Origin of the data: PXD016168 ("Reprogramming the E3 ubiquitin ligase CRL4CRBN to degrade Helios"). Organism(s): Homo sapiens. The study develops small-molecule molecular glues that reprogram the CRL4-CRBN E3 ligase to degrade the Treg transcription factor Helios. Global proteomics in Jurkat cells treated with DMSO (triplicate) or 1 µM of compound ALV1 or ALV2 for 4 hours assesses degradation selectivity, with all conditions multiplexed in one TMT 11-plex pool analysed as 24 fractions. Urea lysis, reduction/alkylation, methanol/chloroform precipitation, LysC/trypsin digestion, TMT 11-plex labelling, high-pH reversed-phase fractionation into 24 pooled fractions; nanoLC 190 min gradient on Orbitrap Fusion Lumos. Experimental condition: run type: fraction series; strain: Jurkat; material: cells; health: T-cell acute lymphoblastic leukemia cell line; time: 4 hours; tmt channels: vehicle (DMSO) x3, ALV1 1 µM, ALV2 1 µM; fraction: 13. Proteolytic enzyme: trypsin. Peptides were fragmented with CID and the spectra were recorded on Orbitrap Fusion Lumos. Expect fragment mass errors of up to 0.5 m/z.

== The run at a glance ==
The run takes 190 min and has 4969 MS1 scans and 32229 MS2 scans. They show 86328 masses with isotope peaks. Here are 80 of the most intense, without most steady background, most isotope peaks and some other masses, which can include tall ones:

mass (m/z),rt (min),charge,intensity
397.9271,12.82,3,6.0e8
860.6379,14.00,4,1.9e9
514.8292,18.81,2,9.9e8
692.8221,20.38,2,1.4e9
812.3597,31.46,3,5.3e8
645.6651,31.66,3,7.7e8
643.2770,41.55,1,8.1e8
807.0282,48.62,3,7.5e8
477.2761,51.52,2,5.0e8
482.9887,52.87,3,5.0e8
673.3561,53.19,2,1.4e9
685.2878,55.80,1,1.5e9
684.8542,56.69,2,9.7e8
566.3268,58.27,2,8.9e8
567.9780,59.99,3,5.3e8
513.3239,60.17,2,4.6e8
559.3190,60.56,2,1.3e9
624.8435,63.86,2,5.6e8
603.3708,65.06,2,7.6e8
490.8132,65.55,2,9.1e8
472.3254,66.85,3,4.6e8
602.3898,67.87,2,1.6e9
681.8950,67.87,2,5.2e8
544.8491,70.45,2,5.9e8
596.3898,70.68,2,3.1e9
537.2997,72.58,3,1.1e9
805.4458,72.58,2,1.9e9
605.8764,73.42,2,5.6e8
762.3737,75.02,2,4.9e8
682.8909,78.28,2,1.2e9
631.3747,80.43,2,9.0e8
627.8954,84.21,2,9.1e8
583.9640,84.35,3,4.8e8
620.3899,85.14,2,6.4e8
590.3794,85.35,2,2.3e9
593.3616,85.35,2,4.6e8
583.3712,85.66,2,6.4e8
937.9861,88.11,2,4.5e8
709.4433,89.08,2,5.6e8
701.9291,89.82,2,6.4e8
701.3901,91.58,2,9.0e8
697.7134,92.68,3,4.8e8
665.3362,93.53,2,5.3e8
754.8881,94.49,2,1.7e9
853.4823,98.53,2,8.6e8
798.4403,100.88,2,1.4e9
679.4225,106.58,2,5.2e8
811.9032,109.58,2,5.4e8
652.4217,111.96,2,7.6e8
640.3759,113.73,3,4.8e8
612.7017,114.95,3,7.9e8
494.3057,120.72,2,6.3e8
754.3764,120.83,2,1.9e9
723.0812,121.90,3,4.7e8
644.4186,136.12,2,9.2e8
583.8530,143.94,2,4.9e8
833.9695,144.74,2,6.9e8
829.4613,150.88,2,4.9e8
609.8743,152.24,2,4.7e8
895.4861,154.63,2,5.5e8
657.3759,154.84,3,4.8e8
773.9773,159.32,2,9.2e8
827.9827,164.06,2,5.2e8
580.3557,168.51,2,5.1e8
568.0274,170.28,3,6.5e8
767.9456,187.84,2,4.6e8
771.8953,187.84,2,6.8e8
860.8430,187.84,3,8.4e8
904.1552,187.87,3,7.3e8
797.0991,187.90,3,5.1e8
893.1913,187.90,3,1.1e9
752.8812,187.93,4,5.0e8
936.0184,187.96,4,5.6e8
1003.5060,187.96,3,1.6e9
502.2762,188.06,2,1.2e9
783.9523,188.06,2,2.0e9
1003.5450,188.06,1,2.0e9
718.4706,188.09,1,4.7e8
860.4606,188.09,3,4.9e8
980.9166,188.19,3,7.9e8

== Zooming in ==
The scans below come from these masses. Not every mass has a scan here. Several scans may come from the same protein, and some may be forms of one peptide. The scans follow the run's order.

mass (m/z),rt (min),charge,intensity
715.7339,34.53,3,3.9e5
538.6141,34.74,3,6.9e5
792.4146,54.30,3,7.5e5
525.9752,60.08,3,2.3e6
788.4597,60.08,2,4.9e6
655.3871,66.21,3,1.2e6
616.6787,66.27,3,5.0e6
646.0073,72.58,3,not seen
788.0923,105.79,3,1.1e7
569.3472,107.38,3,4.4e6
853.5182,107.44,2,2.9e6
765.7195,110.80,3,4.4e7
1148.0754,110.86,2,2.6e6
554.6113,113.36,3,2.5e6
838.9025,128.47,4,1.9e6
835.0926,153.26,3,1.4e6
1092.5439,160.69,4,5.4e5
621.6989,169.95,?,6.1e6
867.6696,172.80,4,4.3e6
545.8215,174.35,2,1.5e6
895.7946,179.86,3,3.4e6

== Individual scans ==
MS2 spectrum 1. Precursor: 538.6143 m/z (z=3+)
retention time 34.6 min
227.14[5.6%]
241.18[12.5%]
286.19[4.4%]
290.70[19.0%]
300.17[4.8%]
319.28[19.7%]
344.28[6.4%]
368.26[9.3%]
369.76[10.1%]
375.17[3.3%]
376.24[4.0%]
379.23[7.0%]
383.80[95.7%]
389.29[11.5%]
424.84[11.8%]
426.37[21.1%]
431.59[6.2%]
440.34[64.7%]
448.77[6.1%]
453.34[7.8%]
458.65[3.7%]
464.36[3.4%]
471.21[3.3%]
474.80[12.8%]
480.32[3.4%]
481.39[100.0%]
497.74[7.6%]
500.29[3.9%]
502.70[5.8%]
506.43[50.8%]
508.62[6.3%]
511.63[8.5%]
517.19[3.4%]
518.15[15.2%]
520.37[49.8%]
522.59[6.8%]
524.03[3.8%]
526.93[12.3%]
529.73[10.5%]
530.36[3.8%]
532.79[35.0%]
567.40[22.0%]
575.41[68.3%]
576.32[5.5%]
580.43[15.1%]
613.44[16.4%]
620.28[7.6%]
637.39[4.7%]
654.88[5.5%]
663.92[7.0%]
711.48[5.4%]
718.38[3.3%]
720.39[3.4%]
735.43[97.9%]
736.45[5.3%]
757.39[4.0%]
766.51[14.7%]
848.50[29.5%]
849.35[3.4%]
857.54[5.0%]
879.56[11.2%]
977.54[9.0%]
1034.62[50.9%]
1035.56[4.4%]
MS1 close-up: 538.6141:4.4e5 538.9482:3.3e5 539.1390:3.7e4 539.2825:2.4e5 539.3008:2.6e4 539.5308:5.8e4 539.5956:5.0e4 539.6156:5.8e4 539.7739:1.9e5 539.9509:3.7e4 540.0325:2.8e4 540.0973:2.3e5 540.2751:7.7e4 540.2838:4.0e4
Hits:
1. [+229.1629]-NHVGELC[+57.0215]GETLR 0.99
Marked peaks:
241.18 b2^2+
290.70 b3^2+
319.28 b4^2+
344.28 b1
368.26 y6^2+
383.80 b5^2+
389.29 y3
424.84 y7^2+
440.34 b6^2+
453.34 a2
464.36 b2-NH3
481.39 b2
511.63 b7-H2O^2+
518.15 y9^2+
520.37 b7^2+
532.79 precursor-H2O^3+
567.40 y10^2+
575.41 y5
576.32 y5 iso1
580.43 b3
613.44 b9^2+
637.39 b4
663.92 b10^2+
711.48 b11-H2O^2+
718.38 y6-NH3
720.39 b11^2+
735.43 y6
736.45 y6 iso1
766.51 b5
848.50 y7
849.35 y7 iso1
879.56 b6
977.54 y8
1034.62 y9
1035.56 y9 iso1

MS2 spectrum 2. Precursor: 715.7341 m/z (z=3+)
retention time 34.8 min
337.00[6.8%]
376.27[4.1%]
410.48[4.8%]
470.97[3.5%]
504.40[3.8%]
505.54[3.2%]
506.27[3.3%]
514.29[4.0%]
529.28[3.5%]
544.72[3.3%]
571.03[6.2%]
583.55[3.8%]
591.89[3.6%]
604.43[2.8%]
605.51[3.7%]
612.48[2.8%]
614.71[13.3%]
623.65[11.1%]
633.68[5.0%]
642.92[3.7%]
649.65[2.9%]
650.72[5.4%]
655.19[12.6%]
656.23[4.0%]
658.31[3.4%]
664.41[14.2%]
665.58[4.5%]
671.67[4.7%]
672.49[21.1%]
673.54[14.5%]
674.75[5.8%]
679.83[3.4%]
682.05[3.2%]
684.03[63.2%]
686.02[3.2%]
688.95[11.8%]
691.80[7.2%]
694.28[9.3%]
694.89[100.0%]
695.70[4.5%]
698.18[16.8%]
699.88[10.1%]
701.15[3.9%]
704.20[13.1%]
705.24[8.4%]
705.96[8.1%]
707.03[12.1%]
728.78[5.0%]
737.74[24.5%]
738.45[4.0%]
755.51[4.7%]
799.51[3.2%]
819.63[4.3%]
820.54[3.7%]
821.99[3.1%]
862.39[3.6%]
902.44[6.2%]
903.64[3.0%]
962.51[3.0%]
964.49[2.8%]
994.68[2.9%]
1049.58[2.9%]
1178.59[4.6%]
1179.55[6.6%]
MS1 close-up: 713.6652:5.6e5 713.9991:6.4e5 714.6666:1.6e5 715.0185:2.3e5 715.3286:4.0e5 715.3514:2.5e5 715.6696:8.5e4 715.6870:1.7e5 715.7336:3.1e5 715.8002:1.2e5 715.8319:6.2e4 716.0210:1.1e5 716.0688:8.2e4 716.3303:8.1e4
Hits:
1. [+229.1629]-RPASGQNSISVM[+15.9949]PAQK[+229.1629] 0.99
Marked peaks:
376.27 y1
504.40 y2
514.29 b8^2+
571.03 b9^2+
614.71 b10^2+
672.49 y4
698.18 b5
737.74 b12^2+

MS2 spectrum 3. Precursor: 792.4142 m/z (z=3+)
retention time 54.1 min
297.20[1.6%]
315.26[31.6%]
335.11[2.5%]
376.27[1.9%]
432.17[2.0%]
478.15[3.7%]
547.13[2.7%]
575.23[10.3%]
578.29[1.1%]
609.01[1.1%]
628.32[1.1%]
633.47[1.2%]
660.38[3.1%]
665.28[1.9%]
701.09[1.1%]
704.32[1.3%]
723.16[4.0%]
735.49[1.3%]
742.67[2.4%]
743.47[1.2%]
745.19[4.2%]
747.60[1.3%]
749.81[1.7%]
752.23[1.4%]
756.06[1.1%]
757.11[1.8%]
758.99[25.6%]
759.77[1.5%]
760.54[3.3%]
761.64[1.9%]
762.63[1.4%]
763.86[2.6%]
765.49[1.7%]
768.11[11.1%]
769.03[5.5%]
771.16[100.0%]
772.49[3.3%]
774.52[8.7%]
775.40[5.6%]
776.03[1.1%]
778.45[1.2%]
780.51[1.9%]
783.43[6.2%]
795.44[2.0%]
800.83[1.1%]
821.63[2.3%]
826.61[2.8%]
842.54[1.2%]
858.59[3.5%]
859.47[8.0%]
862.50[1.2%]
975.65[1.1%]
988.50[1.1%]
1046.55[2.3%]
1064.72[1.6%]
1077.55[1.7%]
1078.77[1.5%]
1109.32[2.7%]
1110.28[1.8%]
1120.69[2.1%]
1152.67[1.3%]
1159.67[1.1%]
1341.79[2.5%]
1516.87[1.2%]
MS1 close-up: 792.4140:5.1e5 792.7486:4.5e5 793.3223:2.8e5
Hits:
1. [+229.1629]-GEEDDSLAIK[+229.1629]PPQQM[+15.9949]SR 0.99
Marked peaks:
660.38 b4
758.99 b10^2+
858.59 y13^2+
859.47 y7
1046.55 b8

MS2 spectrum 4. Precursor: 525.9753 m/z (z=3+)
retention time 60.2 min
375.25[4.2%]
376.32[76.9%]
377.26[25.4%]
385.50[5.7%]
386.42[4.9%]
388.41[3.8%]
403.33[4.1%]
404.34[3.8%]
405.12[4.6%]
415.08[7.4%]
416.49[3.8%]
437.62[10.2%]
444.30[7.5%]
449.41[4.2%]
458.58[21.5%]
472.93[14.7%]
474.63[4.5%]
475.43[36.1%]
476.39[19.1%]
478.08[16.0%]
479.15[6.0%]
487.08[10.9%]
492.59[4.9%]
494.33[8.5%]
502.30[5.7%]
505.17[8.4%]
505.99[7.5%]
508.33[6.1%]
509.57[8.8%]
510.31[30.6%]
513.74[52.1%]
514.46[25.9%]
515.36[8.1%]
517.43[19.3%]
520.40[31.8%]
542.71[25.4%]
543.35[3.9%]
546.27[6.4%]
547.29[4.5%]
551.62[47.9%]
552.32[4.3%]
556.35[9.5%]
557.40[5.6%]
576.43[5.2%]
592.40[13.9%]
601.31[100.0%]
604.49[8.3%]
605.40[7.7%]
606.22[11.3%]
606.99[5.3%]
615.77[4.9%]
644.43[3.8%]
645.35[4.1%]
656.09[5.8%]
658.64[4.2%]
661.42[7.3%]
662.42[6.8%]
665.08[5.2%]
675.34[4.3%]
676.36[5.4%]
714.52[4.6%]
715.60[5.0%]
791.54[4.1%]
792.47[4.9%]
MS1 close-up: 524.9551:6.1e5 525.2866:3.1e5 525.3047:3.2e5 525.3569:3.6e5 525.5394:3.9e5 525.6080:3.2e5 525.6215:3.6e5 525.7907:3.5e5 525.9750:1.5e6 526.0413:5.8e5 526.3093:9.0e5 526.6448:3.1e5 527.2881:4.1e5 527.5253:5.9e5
Hits:
1. [+229.1629]-NVLSAGGSGEVK[+229.1629] 0.99
Marked peaks:
376.32 y1
377.26 y1 iso1
458.58 b8^2+ or y8-H2O^2+
475.43 y2
478.08 b9-H2O^2+
487.08 b9^2+
520.40 precursor-H2O^3+
551.62 b10^2+
556.35 b3
601.31 b11^2+
604.49 y3
661.42 y4
714.52 b5

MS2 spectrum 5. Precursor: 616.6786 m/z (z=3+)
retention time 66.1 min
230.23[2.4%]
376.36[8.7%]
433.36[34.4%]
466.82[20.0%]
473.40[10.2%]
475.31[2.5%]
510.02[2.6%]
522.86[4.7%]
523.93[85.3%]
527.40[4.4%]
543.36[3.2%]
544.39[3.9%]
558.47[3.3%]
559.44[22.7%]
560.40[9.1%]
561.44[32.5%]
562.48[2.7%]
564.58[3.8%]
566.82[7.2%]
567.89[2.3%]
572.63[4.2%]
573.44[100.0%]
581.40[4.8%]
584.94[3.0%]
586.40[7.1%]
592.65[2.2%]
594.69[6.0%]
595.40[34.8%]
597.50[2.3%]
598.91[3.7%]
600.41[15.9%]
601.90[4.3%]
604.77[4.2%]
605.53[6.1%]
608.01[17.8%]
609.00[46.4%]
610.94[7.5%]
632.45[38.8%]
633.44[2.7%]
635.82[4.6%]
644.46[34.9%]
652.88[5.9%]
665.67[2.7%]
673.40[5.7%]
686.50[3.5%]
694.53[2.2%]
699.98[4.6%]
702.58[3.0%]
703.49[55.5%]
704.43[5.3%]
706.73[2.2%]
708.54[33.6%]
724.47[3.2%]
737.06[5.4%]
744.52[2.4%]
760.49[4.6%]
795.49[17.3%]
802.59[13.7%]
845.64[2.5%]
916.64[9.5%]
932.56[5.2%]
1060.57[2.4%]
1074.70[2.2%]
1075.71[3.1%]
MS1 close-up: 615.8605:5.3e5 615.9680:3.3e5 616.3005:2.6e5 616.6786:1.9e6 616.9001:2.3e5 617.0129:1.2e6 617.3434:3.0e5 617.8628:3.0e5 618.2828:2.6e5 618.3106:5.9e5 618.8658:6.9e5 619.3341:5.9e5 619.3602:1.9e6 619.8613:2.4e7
Hits:
1. [+229.1629]-MISYAHNVAAQGK[+229.1629] 0.99
Marked peaks:
376.36 y1
433.36 y2
466.82 b6^2+
523.93 b7^2+
527.40 y8^2+
561.44 y3 or b3
573.44 b8^2+
609.00 b9^2+
632.45 y4
633.44 y4 iso1
644.46 y10^2+ or b10^2+
686.50 y5-NH3
703.49 y5
704.43 y5 iso1
708.54 b11^2+
724.47 b4
737.06 b12^2+
744.52 y12^2+
795.49 b5
802.59 y6
916.64 y7
932.56 b6

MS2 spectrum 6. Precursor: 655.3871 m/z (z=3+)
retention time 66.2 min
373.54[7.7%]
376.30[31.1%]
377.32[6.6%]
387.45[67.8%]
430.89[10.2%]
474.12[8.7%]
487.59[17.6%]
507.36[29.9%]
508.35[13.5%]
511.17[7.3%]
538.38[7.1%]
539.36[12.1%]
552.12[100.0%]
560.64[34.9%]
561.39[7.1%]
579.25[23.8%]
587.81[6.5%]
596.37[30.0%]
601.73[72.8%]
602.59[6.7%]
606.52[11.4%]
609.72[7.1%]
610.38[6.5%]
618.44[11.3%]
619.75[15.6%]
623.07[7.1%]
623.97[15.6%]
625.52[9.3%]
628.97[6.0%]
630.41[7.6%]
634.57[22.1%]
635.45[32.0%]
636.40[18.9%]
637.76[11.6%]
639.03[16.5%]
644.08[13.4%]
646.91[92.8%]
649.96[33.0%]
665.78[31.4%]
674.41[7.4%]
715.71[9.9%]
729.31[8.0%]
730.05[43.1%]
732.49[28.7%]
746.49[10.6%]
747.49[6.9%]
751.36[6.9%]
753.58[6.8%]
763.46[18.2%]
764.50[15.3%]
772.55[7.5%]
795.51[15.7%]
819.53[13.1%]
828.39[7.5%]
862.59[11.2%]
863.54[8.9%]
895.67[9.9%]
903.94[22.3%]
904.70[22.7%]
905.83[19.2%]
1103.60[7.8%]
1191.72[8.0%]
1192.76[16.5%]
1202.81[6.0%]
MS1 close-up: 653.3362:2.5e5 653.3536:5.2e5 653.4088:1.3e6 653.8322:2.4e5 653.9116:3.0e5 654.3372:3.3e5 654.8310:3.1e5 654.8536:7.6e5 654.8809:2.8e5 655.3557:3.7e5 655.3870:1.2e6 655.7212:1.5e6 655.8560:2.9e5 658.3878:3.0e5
Hits:
1. [+229.1629]-K[+229.1629]ADSLEVQQMK[+229.1629] 0.99
Marked peaks:
376.30 y1
377.32 y1 iso1
387.45 b3^2+
430.89 b4^2+
487.59 b5^2+ or y6-H2O^2+
507.36 y2
508.35 y2 iso1
552.12 b6^2+
596.37 y8^2+
601.73 b7^2+
618.44 y3-NH3
630.41 a2
635.45 y3
665.78 b8^2+
729.31 b9^2+
746.49 y4-NH3
763.46 y4
862.59 y5
1191.72 y8

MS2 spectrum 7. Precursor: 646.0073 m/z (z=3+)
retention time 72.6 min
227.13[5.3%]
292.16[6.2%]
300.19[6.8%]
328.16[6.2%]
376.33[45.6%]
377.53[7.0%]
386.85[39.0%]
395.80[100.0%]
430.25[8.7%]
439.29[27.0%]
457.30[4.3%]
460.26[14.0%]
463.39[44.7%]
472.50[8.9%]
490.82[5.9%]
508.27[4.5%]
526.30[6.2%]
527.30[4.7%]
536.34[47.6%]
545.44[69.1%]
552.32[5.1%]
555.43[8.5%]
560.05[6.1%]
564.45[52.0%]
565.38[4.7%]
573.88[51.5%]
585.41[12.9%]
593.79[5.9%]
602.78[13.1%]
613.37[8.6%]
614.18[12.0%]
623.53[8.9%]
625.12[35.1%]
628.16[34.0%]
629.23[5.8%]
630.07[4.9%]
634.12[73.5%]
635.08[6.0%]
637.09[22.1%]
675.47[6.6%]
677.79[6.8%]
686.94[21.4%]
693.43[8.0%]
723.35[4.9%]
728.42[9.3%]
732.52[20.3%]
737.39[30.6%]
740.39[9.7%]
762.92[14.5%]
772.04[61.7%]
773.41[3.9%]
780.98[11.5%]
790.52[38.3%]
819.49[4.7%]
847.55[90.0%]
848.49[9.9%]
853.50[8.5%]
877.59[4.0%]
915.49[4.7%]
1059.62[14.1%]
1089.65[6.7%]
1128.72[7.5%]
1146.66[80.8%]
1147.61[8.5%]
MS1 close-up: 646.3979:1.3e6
Hits:
1. [+229.1629]-QVQFDPDSPETSK[+229.1629] 0.99
Marked peaks:
376.33 y1
395.80 y5^2+
439.29 y6^2+ or b2-H2O
457.30 b2
463.39 y2
545.44 y8^2+
564.45 y3
565.38 y3 iso1
573.88 b8^2+
585.41 b3
602.78 y9^2+
613.37 b9-H2O^2+
675.47 y4-H2O
686.94 b10^2+
693.43 y4
728.42 b11-H2O^2+
732.52 b4
737.39 b11^2+
740.39 y11^2+
772.04 b12-H2O^2+
780.98 b12^2+ or y12-H2O^2+
790.52 y5
819.49 a5
847.55 b5
848.49 b5 iso1
877.59 y6
1059.62 b7
1089.65 y8
1128.72 b8-H2O
1146.66 b8
1147.61 b8 iso1

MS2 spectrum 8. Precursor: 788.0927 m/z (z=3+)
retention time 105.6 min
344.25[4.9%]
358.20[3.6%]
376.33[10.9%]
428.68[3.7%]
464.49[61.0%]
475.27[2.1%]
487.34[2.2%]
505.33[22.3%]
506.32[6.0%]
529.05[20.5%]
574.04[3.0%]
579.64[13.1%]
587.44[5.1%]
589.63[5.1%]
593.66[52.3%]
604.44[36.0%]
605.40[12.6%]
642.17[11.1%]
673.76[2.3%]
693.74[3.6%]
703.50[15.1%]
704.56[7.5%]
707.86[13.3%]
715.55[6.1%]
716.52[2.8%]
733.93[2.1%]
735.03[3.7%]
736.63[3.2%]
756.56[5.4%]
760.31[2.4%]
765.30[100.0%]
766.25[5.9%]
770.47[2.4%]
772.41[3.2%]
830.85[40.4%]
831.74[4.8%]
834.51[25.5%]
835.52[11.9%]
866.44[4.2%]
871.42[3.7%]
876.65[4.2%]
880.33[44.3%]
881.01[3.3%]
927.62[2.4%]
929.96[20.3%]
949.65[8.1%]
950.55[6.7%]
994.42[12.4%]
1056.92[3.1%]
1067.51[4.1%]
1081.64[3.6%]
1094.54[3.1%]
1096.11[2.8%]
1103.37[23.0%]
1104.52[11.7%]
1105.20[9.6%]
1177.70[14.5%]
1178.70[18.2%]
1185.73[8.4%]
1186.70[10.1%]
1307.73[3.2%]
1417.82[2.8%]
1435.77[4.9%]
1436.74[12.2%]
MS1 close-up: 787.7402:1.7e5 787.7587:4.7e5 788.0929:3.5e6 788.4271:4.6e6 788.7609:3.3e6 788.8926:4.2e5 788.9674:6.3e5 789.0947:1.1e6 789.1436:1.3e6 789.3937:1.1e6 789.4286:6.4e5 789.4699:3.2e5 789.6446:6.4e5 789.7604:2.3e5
Hits:
1. [+229.1629]-K[+229.1629]QPDEEPMDMVVEK[+229.1629] 0.99
Marked peaks:
376.33 y1
464.49 b4^2+
475.27 y6^2+
487.34 y2-H2O
505.33 y2
506.32 y2 iso1
529.05 b5^2+
589.63 y8^2+
593.66 b6^2+
604.44 y3
605.40 y3 iso1
642.17 b7^2+
703.50 y4
704.56 y4 iso1
707.86 b8^2+
715.55 b2
716.52 b2 iso1
765.30 b9^2+
830.85 b10^2+
834.51 y5
835.52 y5 iso1
880.33 b11^2+
927.62 b4
929.96 b12^2+
949.65 y6
994.42 b13^2+
1177.70 y8
1185.73 b6
1435.77 y10

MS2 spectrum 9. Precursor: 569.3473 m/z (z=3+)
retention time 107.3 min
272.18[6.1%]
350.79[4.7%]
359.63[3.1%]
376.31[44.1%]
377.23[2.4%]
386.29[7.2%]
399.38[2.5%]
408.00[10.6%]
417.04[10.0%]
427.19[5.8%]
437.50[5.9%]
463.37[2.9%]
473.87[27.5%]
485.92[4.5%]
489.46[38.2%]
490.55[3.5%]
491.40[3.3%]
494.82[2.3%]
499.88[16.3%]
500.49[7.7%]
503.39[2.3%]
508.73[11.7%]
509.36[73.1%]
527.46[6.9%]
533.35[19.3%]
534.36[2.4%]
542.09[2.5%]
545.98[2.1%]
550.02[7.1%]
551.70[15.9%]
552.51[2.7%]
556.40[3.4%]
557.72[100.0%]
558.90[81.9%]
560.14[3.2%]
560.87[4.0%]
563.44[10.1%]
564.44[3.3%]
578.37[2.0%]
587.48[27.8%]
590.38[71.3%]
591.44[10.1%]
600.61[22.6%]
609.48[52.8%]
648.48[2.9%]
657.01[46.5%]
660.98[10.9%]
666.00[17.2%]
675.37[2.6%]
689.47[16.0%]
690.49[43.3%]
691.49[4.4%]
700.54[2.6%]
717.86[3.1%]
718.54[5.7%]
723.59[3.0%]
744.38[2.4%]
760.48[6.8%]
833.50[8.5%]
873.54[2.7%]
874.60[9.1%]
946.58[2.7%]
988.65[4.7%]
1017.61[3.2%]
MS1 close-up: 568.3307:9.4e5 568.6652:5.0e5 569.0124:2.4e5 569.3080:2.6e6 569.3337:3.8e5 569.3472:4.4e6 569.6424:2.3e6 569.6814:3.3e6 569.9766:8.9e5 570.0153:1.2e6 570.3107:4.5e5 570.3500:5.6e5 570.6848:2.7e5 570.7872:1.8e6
Hits:
1. [+229.1629]-VVVYPSNQTLK[+229.1629] 0.99
Marked peaks:
376.31 y1
377.23 y1 iso1
408.00 y5-H2O^2+
417.04 y5^2+
489.46 y2
490.55 y2 iso1
494.82 b7^2+
499.88 y7-H2O^2+
508.73 y7^2+
527.46 b3
563.44 precursor-H2O^3+
590.38 y3 or y8^2+
600.61 b9-H2O^2+
609.48 b9^2+
657.01 b10-H2O^2+
666.00 b10^2+
689.47 y10^2+
690.49 b4
691.49 b4 iso1
700.54 y4-H2O
718.54 y4
874.60 b6
988.65 b7

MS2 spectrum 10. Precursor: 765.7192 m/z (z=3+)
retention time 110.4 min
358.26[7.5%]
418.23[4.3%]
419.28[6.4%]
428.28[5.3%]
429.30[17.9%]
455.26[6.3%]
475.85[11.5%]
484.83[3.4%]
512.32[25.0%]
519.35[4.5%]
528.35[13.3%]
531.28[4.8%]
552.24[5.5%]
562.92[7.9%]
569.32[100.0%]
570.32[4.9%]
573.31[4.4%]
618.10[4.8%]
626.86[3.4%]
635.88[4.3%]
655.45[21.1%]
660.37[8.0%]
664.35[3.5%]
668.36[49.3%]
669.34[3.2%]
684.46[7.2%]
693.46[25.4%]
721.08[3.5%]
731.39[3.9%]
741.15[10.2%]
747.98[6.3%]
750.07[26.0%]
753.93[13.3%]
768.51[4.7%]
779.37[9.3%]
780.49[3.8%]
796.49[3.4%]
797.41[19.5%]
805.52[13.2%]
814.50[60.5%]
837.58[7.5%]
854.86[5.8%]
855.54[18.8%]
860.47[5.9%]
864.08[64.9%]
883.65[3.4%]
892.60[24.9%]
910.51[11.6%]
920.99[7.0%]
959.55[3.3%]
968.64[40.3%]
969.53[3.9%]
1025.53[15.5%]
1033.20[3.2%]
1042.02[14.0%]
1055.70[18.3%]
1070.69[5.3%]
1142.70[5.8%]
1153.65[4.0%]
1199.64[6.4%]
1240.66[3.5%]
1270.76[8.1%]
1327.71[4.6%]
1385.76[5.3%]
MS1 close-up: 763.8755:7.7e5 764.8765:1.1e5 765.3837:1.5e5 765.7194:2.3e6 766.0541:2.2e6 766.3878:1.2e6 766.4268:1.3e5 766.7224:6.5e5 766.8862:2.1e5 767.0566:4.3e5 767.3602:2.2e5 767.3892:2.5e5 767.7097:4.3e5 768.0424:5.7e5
Hits:
1. [+229.1629]-QAPELSLSSQDLEVGGNQGH 0.99
Marked peaks:
358.26 b1
429.30 b2
455.26 y4
512.32 y5
528.35 b8^2+
552.24 y6-NH3
569.32 y6
570.32 y6 iso1
626.86 b10-H2O^2+
635.88 b10^2+
655.45 b4
664.35 y13^2+
668.36 y7
669.34 y7 iso1
684.46 b11-H2O^2+
693.46 b11^2+
721.08 y14^2+
741.15 b12-H2O^2+
750.07 b12^2+
768.51 b5
779.37 y8-H2O
797.41 y8
805.52 b13-H2O^2+
814.50 b13^2+
837.58 b6-H2O
855.54 b6
864.08 b14^2+
883.65 b15-H2O^2+
892.60 b15^2+
910.51 y9
920.99 b16^2+
968.64 b7
1025.53 y10
1033.20 b18-H2O^2+
1042.02 b18^2+
1055.70 b8
1070.69 b19^2+
1142.70 b9
1153.65 y11
1240.66 y12
1270.76 b10
1327.71 y13
1385.76 b11

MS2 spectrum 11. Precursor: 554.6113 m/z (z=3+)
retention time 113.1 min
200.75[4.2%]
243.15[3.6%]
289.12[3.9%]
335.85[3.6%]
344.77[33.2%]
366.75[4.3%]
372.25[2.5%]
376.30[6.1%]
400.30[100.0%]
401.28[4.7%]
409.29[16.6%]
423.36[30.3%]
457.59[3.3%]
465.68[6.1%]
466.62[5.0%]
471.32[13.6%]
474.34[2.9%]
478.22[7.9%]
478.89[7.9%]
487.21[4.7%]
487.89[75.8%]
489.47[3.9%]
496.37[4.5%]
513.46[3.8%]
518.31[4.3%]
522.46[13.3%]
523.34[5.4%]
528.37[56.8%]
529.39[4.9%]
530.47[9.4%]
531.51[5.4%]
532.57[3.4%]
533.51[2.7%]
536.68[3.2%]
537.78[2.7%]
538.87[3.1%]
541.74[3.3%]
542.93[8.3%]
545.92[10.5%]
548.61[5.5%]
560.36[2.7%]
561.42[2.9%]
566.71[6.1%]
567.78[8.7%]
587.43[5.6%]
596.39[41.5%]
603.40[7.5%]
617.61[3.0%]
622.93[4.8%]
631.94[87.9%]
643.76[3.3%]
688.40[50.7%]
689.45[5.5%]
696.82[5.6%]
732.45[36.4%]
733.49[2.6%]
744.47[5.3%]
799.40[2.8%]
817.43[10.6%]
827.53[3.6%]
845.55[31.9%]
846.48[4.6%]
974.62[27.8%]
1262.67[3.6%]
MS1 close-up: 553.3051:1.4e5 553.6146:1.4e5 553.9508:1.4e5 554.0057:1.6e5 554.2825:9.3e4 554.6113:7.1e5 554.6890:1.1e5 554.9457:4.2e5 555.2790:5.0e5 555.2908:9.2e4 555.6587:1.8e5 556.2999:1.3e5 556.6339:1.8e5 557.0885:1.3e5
Hits:
1. [+229.1629]-MLEELEC[+57.0215]GAPGAR 0.99
Marked peaks:
200.75 y4^2+
344.77 y7^2+
400.30 y4
401.28 y4 iso1
409.29 y8^2+
423.36 b5^2+
471.32 y5
474.34 b2
478.89 b6-H2O^2+
487.89 b6^2+
528.37 y6
529.39 y6 iso1
530.47 y10^2+
567.78 b7^2+
587.43 b8-H2O^2+
596.39 b8^2+
603.40 b3
622.93 b9-H2O^2+
631.94 b9^2+
688.40 y7
689.45 y7 iso1
732.45 b4
733.49 b4 iso1
744.47 b12^2+
799.40 y8-H2O
817.43 y8
827.53 b5-H2O
845.55 b5
846.48 b5 iso1
974.62 b6
1262.67 b9

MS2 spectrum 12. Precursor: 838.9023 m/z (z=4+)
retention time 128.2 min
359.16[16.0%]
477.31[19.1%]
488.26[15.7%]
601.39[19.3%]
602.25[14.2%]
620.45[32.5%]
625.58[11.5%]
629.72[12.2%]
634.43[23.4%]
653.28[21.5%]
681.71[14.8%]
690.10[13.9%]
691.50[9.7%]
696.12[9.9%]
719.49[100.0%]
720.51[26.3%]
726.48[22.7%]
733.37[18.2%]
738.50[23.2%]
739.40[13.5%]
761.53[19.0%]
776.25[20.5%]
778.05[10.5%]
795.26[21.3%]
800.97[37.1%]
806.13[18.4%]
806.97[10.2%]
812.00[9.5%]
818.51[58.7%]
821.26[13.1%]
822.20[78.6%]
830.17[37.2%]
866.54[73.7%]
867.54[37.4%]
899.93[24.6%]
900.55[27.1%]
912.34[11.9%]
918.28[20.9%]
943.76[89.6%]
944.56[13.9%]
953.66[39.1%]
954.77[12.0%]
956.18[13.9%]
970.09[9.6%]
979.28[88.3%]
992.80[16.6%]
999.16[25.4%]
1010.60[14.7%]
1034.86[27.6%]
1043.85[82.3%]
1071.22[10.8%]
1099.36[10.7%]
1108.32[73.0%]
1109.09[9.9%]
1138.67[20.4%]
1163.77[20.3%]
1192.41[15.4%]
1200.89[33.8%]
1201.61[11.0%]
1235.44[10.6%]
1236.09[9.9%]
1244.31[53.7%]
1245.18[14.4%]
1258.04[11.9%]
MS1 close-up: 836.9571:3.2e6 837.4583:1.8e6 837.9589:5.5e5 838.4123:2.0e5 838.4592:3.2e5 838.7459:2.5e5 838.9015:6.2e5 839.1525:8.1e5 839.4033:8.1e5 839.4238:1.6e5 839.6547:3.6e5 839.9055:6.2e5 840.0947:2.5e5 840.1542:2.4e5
Hits:
1. [+229.1629]-LYNVFSGQEEASYNC[+57.0215]HNSAITHLEPSR 0.99
Marked peaks:
359.16 y3
488.26 y4
601.39 y5
620.45 b3
691.50 a4
719.49 b4
720.51 b4 iso1
738.50 y6
739.40 y6 iso1
761.53 y13^2+
800.97 y21^3+
818.51 y14^2+
830.17 y22^3+
866.54 b5
867.54 b5 iso1
899.93 y15^2+
943.76 y16^2+
953.66 b6
954.77 b6 iso1
979.28 y17^2+
1010.60 b7
1043.85 y18^2+
1108.32 y19^2+
1138.67 b8
1200.89 y21^2+
1244.31 y22^2+

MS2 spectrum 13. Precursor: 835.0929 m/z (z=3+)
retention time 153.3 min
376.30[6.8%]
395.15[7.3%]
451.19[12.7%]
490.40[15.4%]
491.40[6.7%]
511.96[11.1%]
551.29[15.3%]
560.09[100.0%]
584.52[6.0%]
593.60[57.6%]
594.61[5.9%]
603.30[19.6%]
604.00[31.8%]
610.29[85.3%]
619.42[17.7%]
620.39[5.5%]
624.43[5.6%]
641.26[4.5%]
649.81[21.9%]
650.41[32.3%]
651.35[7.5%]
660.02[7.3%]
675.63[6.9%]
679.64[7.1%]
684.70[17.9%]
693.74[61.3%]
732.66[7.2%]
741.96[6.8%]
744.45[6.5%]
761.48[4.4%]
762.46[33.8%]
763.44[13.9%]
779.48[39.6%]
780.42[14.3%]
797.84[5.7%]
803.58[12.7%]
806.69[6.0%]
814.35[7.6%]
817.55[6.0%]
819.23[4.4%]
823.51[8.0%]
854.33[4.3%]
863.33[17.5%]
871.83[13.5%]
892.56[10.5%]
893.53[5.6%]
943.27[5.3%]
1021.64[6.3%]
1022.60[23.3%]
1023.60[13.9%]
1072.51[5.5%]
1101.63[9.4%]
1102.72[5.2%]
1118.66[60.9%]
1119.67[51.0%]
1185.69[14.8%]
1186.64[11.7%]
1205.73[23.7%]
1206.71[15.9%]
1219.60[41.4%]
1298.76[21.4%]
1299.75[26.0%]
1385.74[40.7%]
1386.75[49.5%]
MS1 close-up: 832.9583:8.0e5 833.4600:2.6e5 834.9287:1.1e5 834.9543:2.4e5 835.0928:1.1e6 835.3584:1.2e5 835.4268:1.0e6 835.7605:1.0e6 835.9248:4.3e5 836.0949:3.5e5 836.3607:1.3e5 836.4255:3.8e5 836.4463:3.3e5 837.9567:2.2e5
Hits:
1. [+229.1629]-TC[+57.0215]IGTPYYLSPEIC[+57.0215]ENK[+229.1629] 0.99
Marked peaks:
376.30 y1
490.40 y2
560.09 y7^2+
584.52 b8-H2O^2+
593.60 b8^2+
603.30 y8^2+
619.42 y3
620.39 y3 iso1
649.81 b9^2+
660.02 y9^2+
684.70 b10-H2O^2+
693.74 b10^2+
744.45 b5-H2O
761.48 y4-H2O
762.46 b5
763.44 b5 iso1
779.48 y4
780.42 y4 iso1
806.69 b12^2+
871.83 y12^2+
892.56 y5
893.53 y5 iso1
943.27 b14^2+
1021.64 y6
1022.60 b7
1023.60 b7 iso1
1101.63 y7-NH3
1102.72 y7-NH3 iso1
1118.66 y7
1119.67 y7 iso1
1185.69 b8
1186.64 b8 iso1
1205.73 y8
1206.71 y8 iso1
1298.76 b9
1385.74 b10

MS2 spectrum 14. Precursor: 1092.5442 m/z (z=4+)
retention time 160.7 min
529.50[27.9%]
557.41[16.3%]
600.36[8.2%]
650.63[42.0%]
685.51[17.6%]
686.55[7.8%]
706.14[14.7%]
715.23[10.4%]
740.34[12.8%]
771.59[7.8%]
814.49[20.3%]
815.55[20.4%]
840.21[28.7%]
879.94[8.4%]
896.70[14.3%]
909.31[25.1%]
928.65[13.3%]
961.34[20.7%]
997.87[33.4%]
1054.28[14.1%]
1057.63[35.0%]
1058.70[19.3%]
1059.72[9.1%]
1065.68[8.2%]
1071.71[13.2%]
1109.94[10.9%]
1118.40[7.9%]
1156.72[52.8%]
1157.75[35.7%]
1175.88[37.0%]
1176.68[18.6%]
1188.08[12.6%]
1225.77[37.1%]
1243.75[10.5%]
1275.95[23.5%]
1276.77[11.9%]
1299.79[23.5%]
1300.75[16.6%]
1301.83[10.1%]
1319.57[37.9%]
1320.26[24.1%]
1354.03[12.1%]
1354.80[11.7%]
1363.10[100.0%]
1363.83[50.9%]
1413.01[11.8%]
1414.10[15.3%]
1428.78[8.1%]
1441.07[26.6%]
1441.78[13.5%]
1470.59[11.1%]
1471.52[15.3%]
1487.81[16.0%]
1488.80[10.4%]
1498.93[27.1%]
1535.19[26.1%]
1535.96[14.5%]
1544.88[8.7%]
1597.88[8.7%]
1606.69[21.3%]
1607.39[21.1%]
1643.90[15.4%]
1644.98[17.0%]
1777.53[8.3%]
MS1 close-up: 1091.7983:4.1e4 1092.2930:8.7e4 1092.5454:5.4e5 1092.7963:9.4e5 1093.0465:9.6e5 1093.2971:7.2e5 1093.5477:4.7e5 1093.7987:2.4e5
Hits:
1. [+229.1629]-ITIQENEVSEDGVSSTVDQLSDIHIEPGTNDSQHSK[+229.1629] 0.99
Marked peaks:
529.50 a3
557.41 b3
600.36 y3
650.63 y10^2+
685.51 b4
686.55 b4 iso1
771.59 y12^2+
814.49 b5
815.55 y5
840.21 y13^2+
879.94 y22^3+
896.70 y14^2+
928.65 b6
997.87 y16^2+
1054.28 y17^2+
1057.63 b7
1058.70 b7 iso1
1118.40 y18^2+
1156.72 b8
1157.75 b8 iso1
1175.88 y19^2+
1243.75 b9
1275.95 y21^2+
1299.79 y10
1300.75 y10 iso1
1319.57 y22^2+
1363.10 y23^2+
1414.10 b24^2+
1428.78 y11
1441.07 y25^2+
1470.59 b25^2+
1487.81 b11
1488.80 b11 iso1
1535.19 b26^2+
1544.88 b12
1606.69 y28^2+
1643.90 b13
1644.98 b13 iso1
1777.53 y31^2+

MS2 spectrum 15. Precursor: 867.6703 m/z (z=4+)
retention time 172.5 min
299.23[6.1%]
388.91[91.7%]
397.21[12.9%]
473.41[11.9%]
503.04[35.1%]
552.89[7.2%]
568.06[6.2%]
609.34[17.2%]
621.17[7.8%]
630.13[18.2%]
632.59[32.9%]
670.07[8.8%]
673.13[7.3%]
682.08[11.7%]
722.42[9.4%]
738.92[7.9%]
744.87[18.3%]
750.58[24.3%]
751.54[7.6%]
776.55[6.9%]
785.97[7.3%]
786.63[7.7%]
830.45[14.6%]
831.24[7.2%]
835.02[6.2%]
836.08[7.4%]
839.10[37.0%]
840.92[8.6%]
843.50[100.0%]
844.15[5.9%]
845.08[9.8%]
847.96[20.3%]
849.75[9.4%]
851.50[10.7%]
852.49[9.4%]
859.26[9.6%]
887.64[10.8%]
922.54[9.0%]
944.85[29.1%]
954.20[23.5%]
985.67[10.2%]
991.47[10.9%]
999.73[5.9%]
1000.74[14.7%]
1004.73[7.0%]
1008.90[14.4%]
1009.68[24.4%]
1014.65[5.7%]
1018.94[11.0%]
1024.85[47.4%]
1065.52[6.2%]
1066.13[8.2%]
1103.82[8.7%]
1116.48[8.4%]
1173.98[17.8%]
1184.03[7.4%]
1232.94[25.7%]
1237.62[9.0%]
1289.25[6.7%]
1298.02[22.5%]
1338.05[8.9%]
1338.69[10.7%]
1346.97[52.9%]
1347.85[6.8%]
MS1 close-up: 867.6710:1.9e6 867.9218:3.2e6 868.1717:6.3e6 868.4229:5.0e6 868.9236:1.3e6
Hits:
1. [+229.1629]-S[+79.9663]PDLEASLDTLENNC[+57.0215]HVGSDIDFRPK[+229.1629] 0.98
Marked peaks:
388.91 y4^2+
397.21 b1
473.41 y2
503.04 y6^2+
609.34 b3
630.13 y14^3+
632.59 y9^2+
682.08 y10^2+
722.42 b4
750.58 y11^2+
776.55 y4
830.45 y12^2+
839.10 b13-H2O^2+
843.50 precursor-H3PO4^4+
847.96 b13^2+
849.75 y20^3+
851.50 b5
887.64 y13^2+
922.54 b6
944.85 y14^2+
954.20 y23^3+
991.47 b7-H2O
1008.90 y15^2+
1024.85 y25^3+
1065.52 y16^2+
1116.48 y17^2+
1173.98 y18^2+
1184.03 b20-H3PO4^2+
1232.94 b20^2+
1237.62 b9
1289.25 b21^2+
1298.02 b22-H3PO4^2+
1338.69 b10
1346.97 b22^2+

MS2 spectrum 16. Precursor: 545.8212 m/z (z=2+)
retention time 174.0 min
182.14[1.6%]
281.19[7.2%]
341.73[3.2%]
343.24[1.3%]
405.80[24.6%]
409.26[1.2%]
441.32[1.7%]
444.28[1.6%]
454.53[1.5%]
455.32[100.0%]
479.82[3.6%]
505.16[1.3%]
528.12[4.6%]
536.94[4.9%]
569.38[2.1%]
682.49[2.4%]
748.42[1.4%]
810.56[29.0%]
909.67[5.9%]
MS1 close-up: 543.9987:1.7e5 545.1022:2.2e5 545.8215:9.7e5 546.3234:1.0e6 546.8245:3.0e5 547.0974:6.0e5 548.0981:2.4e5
Hits:
1. [+229.1629]-LPELQVY 0.99
Marked peaks:
182.14 y1
281.19 y2
409.26 y3
536.94 precursor-H2O^2+
569.38 b3
682.49 b4
810.56 b5
909.67 b6

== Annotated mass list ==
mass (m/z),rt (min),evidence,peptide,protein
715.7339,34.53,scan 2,[+229.1629]-RPASGQNSISVM[+15.9949]PAQK[+229.1629],NEK1
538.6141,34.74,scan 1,[+229.1629]-NHVGELC[+57.0215]GETLR,INTS5
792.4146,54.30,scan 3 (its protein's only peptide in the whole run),[+229.1629]-GEEDDSLAIK[+229.1629]PPQQM[+15.9949]SR,CDK11A (or a close relative) (rests on one peptide)
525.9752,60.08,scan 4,[+229.1629]-NVLSAGGSGEVK[+229.1629],NEK1
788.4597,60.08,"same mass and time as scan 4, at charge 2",[+229.1629]-NVLSAGGSGEVK[+229.1629],NEK1
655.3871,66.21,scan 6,[+229.1629]-K[+229.1629]ADSLEVQQMK[+229.1629],NF2
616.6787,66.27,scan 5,[+229.1629]-MISYAHNVAAQGK[+229.1629],GDI1
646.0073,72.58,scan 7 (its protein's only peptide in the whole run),[+229.1629]-QVQFDPDSPETSK[+229.1629],MAP3K2 (or a close relative) (rests on one peptide)
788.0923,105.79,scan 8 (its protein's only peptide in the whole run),[+229.1629]-K[+229.1629]QPDEEPMDMVVEK[+229.1629],OGA (rests on one peptide)
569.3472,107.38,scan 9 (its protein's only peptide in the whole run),[+229.1629]-VVVYPSNQTLK[+229.1629],THG1L (rests on one peptide)
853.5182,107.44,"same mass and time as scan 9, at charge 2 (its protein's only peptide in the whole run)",[+229.1629]-VVVYPSNQTLK[+229.1629],THG1L (rests on one peptide)
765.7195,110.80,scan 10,[+229.1629]-QAPELSLSSQDLEVGGNQGH,DFFA
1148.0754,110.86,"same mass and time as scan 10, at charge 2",[+229.1629]-QAPELSLSSQDLEVGGNQGH,DFFA
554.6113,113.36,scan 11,[+229.1629]-MLEELEC[+57.0215]GAPGAR,CHAF1A
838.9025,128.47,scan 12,[+229.1629]-LYNVFSGQEEASYNC[+57.0215]HNSAITHLEPSR,DCAF1
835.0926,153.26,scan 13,[+229.1629]-TC[+57.0215]IGTPYYLSPEIC[+57.0215]ENK[+229.1629],NEK1
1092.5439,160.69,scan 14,[+229.1629]-ITIQENEVSEDGVSSTVDQLSDIHIEPGTNDSQHSK[+229.1629],NEK1
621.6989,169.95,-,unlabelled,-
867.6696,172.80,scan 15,[+229.1629]-S[+79.9663]PDLEASLDTLENNC[+57.0215]HVGSDIDFRPK[+229.1629],CHAF1A
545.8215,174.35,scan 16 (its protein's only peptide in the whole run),[+229.1629]-LPELQVY,SURF2 (rests on one peptide)
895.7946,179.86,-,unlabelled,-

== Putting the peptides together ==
- Scans 2, 4, 13 and 14: 4 peptides of Serine/threonine-protein kinase Nek1 (NEK1, Q96PY6). These scans cover residues 162-178, 292-307, 411-422 and 939-974 of its 1258 residues.
- Scans 11 and 15: 2 peptides of Chromatin assembly factor 1 subunit A (CHAF1A, Q13111). These scans cover residues 1-13 and 65-90 of its 956 residues.